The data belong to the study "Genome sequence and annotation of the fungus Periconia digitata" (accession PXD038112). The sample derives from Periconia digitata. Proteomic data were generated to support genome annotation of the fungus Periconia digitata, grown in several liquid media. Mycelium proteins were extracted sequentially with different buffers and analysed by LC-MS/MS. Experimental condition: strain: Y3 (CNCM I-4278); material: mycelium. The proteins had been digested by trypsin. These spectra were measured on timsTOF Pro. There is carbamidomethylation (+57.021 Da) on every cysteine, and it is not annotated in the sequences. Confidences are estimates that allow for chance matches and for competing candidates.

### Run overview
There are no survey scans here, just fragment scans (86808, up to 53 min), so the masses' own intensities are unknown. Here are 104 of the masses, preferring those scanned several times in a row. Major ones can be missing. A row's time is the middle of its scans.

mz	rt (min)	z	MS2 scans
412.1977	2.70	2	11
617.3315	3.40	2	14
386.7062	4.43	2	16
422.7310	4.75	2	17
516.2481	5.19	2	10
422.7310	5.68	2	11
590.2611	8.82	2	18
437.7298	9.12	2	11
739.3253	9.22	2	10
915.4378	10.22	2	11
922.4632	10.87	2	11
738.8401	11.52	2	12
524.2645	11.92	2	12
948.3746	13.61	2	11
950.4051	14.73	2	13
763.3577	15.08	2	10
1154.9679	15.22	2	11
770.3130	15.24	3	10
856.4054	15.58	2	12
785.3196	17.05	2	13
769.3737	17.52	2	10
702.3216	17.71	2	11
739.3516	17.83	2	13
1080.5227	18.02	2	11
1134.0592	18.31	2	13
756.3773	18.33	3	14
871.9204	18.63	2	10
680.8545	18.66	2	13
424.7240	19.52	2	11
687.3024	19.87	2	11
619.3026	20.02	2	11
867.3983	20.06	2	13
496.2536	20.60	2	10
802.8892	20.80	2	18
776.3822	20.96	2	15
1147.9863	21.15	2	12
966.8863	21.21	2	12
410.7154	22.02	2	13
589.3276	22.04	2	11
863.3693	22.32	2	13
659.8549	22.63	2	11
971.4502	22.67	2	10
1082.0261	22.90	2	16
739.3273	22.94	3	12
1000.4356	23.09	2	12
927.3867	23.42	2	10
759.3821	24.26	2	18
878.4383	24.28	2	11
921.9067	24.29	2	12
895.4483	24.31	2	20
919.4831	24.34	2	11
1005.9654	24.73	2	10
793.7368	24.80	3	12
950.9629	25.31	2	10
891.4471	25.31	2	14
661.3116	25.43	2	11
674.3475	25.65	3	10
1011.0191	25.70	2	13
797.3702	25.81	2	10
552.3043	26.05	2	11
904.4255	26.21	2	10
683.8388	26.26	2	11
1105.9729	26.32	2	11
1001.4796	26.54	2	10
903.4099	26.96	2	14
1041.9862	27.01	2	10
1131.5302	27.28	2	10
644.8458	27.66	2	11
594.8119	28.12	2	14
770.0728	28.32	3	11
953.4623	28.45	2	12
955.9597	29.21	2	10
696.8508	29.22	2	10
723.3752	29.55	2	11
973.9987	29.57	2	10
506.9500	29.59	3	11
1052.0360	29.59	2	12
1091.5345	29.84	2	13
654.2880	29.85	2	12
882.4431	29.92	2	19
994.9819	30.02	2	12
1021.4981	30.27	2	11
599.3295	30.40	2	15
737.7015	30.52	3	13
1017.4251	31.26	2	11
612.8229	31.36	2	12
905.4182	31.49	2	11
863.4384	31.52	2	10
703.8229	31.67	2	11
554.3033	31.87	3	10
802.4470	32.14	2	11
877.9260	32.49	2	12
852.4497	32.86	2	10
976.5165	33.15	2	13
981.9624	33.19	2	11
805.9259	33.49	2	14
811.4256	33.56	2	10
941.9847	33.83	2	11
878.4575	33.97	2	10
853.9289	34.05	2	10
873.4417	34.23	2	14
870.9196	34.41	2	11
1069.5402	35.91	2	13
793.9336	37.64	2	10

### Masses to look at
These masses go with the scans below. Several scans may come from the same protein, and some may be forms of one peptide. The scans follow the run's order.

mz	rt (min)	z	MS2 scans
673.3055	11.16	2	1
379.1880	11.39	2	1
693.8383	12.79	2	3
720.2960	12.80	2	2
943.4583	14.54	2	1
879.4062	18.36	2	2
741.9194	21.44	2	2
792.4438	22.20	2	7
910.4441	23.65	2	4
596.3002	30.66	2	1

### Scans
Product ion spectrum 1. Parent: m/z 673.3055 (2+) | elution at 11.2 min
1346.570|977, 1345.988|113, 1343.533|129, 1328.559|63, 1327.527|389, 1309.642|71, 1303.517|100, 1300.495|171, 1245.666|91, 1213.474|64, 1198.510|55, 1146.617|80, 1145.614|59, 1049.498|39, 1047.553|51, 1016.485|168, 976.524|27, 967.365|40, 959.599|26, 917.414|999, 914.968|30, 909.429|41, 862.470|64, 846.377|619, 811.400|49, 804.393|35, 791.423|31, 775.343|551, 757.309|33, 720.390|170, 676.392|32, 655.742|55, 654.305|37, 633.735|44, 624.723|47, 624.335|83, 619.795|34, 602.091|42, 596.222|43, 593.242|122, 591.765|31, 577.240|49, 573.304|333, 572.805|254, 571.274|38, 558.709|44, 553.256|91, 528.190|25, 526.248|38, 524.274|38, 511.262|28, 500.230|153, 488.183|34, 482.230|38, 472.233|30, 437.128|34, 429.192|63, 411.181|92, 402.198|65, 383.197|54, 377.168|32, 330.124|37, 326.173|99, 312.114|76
Ions assigned: 312.114 = b3-18; 330.124 = b3; 377.168 = y3; 411.181 = b4-18; 429.192 = b4; 472.233 = a5; 482.230 = b5-18; 500.230 = b5; 528.190 = int(PAEDD); 553.256 = b6-18; 571.274 = b6; 577.240 = y5; 654.305 = b7-18; 775.343 = y7; 846.377 = y8; 917.414 = y9; 1016.485 = y10
Top hit: EAEVAATPAEDDK - very strong
Protein: HMG box domain-containing protein (PDIGIT_LOCUS12421, A0A9W4UPV2)

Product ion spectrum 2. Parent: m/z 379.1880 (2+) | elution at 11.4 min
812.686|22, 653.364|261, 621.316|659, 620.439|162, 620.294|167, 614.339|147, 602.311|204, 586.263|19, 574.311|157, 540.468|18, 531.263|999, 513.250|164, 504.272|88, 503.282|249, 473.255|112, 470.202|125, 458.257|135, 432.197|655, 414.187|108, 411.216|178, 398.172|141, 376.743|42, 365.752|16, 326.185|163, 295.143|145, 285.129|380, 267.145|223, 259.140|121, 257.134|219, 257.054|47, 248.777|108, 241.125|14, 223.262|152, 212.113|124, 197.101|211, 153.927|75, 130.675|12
Ions assigned: none
Top hit: unidentified

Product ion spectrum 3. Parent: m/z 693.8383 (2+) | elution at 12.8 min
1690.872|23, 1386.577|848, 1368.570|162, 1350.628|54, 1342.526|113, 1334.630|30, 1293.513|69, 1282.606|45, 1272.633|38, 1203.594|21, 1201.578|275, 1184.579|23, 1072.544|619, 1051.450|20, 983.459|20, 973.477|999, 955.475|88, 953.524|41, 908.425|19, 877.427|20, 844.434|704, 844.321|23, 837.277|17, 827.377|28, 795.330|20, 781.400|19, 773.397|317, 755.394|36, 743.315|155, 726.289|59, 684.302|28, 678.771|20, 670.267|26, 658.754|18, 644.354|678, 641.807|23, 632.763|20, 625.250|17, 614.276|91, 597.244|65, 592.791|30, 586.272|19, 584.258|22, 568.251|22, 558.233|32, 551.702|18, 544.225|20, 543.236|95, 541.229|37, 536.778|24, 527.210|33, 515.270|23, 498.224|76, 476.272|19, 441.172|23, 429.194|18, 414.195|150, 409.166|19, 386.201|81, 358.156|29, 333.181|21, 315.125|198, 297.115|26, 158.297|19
Ions assigned: 297.115 = b3-18; 315.125 = b3; 358.156 = int(EVE); 386.201 = a4; 414.195 = b4; 429.194 = int(AEVE); 476.272 = y4; 536.778 = y10^2; 543.236 = b5; 592.791 = y11-17^2; 597.244 = b6-17; 614.276 = b6; 644.354 = y6; 726.289 = b7-17; 743.315 = b7; 755.394 = y7-18; 773.397 = y7; 844.434 = y8; 955.475 = y9-18; 973.477 = y9; 1072.544 = y10; 1201.578 = y11; 1272.633 = y12
Top hit: NAEVEAEPATVEK - very strong
Protein: HMG box domain-containing protein (PDIGIT_LOCUS12421, A0A9W4UPV2)

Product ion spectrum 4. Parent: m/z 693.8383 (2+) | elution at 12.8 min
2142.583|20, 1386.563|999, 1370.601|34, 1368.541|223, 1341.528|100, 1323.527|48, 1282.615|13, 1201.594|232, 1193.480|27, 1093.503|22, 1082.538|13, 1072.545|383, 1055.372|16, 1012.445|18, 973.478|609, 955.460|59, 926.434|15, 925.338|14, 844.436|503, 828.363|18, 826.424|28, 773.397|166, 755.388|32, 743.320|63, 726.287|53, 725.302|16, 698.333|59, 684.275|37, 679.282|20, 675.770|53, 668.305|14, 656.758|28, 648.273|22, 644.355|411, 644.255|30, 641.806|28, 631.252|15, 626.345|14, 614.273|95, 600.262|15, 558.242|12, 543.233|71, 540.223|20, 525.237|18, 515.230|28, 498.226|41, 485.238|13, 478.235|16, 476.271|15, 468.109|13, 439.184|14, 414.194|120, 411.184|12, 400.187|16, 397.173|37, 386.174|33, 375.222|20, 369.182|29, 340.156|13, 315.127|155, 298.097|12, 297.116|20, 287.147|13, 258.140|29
Same precursor as scan 3 and at about the same time. Shared peaks include scan 3's b7, y4, y6, y7, y8, y9, y10 and y11.
Ions assigned: 258.140 = y2-18; 297.116 = b3-18; 298.097 = b3-17; 315.127 = b3; 375.222 = y3; 397.173 = b4-17; 414.194 = b4; 476.271 = y4; 478.235 = y9-18^2; 543.233 = b5; 614.273 = b6; 626.345 = y6-18; 644.355 = y6; 725.302 = b7-18; 726.287 = b7-17; 743.320 = b7; 755.388 = y7-18; 773.397 = y7; 826.424 = y8-18; 844.436 = y8; 955.460 = y9-18; 973.478 = y9; 1012.445 = b10; 1072.545 = y10; 1093.503 = b11-18; 1201.594 = y11
Top hit: NAEVEAEPATVEK - very strong
Protein: HMG box domain-containing protein (PDIGIT_LOCUS12421, A0A9W4UPV2)

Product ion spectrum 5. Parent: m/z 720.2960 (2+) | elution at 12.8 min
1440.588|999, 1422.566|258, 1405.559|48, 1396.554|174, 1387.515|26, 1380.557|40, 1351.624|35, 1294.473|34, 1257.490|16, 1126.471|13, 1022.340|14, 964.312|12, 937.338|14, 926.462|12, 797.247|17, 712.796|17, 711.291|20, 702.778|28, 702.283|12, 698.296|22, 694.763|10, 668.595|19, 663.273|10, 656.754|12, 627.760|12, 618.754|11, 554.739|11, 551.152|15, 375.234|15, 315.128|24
Ions assigned: 315.128 = b3; 618.754 = y11-18^2; 627.760 = y11^2; 663.273 = y12^2; 711.291 = precursor-18^2; 964.312 = b9
Top hit: NAEVEAEPATVEK plus an iron(III) ion in place of three protons (+52.911 Da), site not determined - weak
Protein: HMG box domain-containing protein (PDIGIT_LOCUS12421, A0A9W4UPV2), if the peptide is right

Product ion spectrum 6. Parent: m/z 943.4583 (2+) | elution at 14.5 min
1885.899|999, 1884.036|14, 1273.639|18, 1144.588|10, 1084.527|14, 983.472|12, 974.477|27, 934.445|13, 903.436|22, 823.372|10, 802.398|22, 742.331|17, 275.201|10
Ions assigned: 742.331 = b9; 802.398 = y7; 903.436 = y8; 934.445 = precursor-18^2; 974.477 = y9; 983.472 = b12; 1084.527 = b13; 1144.588 = y11; 1273.639 = y12
Top hit: GAAAAAEAEVAATPAEDDKK - strong
Protein: HMG box domain-containing protein (PDIGIT_LOCUS12421, A0A9W4UPV2)

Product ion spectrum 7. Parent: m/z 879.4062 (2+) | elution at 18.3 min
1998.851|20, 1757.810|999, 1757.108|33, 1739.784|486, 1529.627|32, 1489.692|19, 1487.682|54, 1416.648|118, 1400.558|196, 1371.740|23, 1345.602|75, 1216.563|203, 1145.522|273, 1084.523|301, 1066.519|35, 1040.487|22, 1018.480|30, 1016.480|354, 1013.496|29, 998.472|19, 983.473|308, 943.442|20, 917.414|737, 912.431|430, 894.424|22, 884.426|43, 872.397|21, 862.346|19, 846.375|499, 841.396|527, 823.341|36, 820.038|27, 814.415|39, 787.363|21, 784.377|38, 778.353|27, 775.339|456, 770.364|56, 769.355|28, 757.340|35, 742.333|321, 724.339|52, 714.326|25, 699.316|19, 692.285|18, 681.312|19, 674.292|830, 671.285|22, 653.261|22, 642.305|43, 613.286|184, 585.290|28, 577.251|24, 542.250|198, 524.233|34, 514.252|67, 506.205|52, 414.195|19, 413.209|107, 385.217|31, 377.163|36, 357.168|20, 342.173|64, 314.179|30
Against scan 6, the neutral mass is about 128.10 Da lighter. The peaks in common include scan 6's b9, b12 and b13. Shifted by that mass: that scan's y7 to 674.292 (y6 here), y8 to 775.339 (y7 here), y9 to 846.375 (y8 here), y11 to 1016.480 (y10 here), y12 to 1145.522 (y11 here).
Ions assigned: 314.179 = a5; 342.173 = b5; 377.163 = y3; 385.217 = a6; 413.209 = b6; 506.205 = y4; 524.233 = b7-18; 542.250 = b7; 577.251 = y5; 585.290 = a8; 613.286 = b8; 674.292 = y6; 742.333 = b9; 757.340 = y7-18; 775.339 = y7; 841.396 = b10; 846.375 = y8; 894.424 = b11-18; 912.431 = b11; 917.414 = y9; 983.473 = b12; 998.472 = y10-18; 1016.480 = y10; 1066.519 = b13-18; 1084.523 = b13; 1145.522 = y11; 1216.563 = y12; 1345.602 = y13; 1416.648 = y14; 1487.682 = y15; 1757.810 = precursor
Top hit: GAAAAAEAEVAATPAEDDK - very strong
Protein: HMG box domain-containing protein (PDIGIT_LOCUS12421, A0A9W4UPV2)

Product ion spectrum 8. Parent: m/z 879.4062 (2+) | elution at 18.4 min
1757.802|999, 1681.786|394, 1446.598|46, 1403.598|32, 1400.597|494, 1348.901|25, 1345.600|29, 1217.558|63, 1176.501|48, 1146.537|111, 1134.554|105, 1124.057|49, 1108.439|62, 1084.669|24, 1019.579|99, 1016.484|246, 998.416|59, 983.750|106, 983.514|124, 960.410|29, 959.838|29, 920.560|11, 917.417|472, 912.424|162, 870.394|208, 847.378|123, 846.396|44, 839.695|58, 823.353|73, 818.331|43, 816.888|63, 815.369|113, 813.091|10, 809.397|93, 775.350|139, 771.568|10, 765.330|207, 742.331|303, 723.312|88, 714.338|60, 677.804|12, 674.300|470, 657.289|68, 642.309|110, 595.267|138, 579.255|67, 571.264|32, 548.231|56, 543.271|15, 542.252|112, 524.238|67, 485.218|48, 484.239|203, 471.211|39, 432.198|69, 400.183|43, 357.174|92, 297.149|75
The same precursor as scan 7 and at about the same time. The peaks in common include scan 7's b7, b9, b11, y6, y7, y9, y10 and y13.
Ions assigned: 524.238 = b7-18; 542.252 = b7; 674.300 = y6; 714.338 = a9; 742.331 = b9; 775.350 = y7; 815.369 = y17^2; 846.396 = y8; 870.394 = precursor-18^2; 912.424 = b11; 917.417 = y9; 1016.484 = y10; 1345.600 = y13; 1757.802 = precursor
Top hit: GAAAAAEAEVAATPAEDDK - strong
Protein: HMG box domain-containing protein (PDIGIT_LOCUS12421, A0A9W4UPV2)

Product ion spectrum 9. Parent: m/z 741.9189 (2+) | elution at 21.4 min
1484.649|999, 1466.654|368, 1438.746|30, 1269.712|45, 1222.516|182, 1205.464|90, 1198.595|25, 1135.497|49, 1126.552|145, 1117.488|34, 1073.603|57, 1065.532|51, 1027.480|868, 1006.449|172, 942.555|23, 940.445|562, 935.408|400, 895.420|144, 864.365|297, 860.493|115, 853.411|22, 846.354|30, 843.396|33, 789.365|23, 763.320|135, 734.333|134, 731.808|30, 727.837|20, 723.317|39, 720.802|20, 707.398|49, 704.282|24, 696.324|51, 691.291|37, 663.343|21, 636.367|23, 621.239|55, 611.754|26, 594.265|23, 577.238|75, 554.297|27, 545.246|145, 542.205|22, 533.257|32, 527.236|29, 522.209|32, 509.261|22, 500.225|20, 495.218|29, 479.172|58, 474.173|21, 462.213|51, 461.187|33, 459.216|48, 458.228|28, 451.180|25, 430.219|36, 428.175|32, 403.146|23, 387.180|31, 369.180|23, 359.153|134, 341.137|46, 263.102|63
Ions assigned: 860.493 = y8; 1073.603 = y11; 1269.712 = y13
Top hit: AAAPVAAAPTPVPPPR - very weak
Protein: HMG box domain-containing protein (PDIGIT_LOCUS12421, A0A9W4UPV2), if the peptide is right

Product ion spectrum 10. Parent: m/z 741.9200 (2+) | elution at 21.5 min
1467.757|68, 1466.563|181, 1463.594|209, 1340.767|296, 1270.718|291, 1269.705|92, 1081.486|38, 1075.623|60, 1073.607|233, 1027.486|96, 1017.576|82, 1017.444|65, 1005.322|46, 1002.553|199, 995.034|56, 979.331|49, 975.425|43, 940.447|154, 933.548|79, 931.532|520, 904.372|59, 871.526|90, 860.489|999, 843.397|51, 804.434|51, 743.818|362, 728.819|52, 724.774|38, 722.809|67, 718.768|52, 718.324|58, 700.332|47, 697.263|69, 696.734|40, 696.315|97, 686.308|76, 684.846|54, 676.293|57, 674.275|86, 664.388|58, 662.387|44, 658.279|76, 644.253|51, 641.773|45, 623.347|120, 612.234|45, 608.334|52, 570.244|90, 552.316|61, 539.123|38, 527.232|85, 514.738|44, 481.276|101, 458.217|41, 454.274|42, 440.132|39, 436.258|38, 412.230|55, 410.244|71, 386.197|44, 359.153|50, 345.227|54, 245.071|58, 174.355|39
Ions assigned: 410.244 = b5; 481.276 = b6; 552.316 = b7; 623.347 = b8; 662.387 = y6; 860.489 = y8; 931.532 = y9; 1017.576 = b12; 1073.607 = y11; 1340.767 = y14
Top hit: AAAPVAAAPTPVPPPR - moderate
Protein: HMG box domain-containing protein (PDIGIT_LOCUS12421, A0A9W4UPV2), if the peptide is right

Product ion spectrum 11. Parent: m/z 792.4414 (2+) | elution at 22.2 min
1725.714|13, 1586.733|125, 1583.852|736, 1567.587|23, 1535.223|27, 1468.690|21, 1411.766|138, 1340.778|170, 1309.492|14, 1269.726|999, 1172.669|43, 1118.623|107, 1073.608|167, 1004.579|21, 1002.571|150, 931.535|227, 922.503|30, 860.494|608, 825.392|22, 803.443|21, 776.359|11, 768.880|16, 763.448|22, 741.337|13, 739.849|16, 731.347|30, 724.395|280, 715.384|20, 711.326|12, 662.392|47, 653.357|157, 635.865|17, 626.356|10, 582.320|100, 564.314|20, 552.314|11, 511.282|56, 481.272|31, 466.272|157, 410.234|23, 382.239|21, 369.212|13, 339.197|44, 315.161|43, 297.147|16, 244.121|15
Ions assigned: 315.161 = b4; 466.272 = y4; 511.282 = b6; 564.314 = b7-18; 582.320 = b7; 626.356 = y13-18^2; 653.357 = b8; 662.392 = y6; 724.395 = b9; 763.448 = y7; 803.443 = b10-18; 860.494 = y8; 922.503 = b11; 931.535 = y9; 1002.571 = y10; 1073.608 = y11; 1118.623 = b13; 1172.669 = y12; 1269.726 = y13; 1340.778 = y14
Top hit: TAAAPVAAAPTPVPPPR - very strong
Protein: HMG box domain-containing protein (PDIGIT_LOCUS12421, A0A9W4UPV2)

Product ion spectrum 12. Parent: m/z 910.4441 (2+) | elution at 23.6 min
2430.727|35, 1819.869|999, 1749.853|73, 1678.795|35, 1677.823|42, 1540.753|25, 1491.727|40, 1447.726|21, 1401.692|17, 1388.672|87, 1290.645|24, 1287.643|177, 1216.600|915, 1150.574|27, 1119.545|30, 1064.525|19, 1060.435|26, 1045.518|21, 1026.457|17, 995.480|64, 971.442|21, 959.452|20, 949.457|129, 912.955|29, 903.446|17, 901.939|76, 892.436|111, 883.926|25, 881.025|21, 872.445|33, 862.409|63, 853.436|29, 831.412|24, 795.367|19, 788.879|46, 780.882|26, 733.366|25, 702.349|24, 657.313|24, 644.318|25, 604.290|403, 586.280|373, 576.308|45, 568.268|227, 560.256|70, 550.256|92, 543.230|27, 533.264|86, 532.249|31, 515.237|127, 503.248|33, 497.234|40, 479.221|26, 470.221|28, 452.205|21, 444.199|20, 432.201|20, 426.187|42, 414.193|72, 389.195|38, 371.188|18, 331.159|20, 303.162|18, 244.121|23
Ions assigned: none
Top hit: unknown

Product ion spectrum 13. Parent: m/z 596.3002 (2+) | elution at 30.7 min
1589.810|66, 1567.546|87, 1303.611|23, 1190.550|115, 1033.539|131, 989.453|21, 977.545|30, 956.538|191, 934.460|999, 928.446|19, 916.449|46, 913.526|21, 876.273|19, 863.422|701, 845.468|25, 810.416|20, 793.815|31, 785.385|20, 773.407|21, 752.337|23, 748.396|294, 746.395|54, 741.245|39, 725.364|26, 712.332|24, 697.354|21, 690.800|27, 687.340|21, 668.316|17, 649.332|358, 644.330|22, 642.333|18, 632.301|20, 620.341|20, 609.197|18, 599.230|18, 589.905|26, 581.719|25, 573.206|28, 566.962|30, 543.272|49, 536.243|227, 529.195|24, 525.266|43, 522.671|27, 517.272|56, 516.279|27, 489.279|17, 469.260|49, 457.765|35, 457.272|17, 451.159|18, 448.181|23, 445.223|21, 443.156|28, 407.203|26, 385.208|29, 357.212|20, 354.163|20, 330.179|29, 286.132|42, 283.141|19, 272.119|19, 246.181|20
Ions assigned: 385.208 = int(VADV); 407.203 = y3; 517.272 = y9^2; 525.266 = b6-18; 536.243 = y4; 543.272 = b6; 632.301 = y5-17; 649.332 = y5; 748.396 = y6; 785.385 = b8; 863.422 = y7; 916.449 = b9; 934.460 = y8; 1033.539 = y9
Top hit: SAVADVLEMTR - very strong
Protein: enoyl-[acyl-carrier-protein] reductase (PDIGIT_LOCUS13402, A0A9W4USC0)

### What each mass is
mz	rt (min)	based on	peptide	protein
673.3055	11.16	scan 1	EAEVAATPAEDDK	HMG box domain-containing protein (A0A9W4UPV2)
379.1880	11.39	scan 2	unknown	-
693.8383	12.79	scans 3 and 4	NAEVEAEPATVEK	HMG box domain-containing protein (A0A9W4UPV2)
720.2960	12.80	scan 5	NAEVEAEPATVEK, carrying an iron(III) ion in place of three protons (+52.911 Da) at an undetermined site (only a guess)	HMG box domain-containing protein (A0A9W4UPV2), if the peptide is right
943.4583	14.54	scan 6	GAAAAAEAEVAATPAEDDKK	HMG box domain-containing protein (A0A9W4UPV2)
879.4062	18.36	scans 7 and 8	GAAAAAEAEVAATPAEDDK	HMG box domain-containing protein (A0A9W4UPV2)
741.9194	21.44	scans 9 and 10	AAAPVAAAPTPVPPPR (uncertain)	HMG box domain-containing protein (A0A9W4UPV2), if the peptide is right
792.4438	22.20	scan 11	TAAAPVAAAPTPVPPPR	HMG box domain-containing protein (A0A9W4UPV2)
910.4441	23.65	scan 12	unknown	-
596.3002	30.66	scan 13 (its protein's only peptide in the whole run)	SAVADVLEMTR	enoyl-[acyl-carrier-protein] reductase (A0A9W4USC0) (rests on one peptide)

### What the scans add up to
- Scans 1, 3, 4, 6, 7, 8 and 11: 5 peptides of HMG box domain-containing protein (PDIGIT_LOCUS12421, A0A9W4UPV2). These scans cover residues 284-300, 308-327 and 337-349 of its 369 residues. Scans 5, 9 and 10 may belong here too.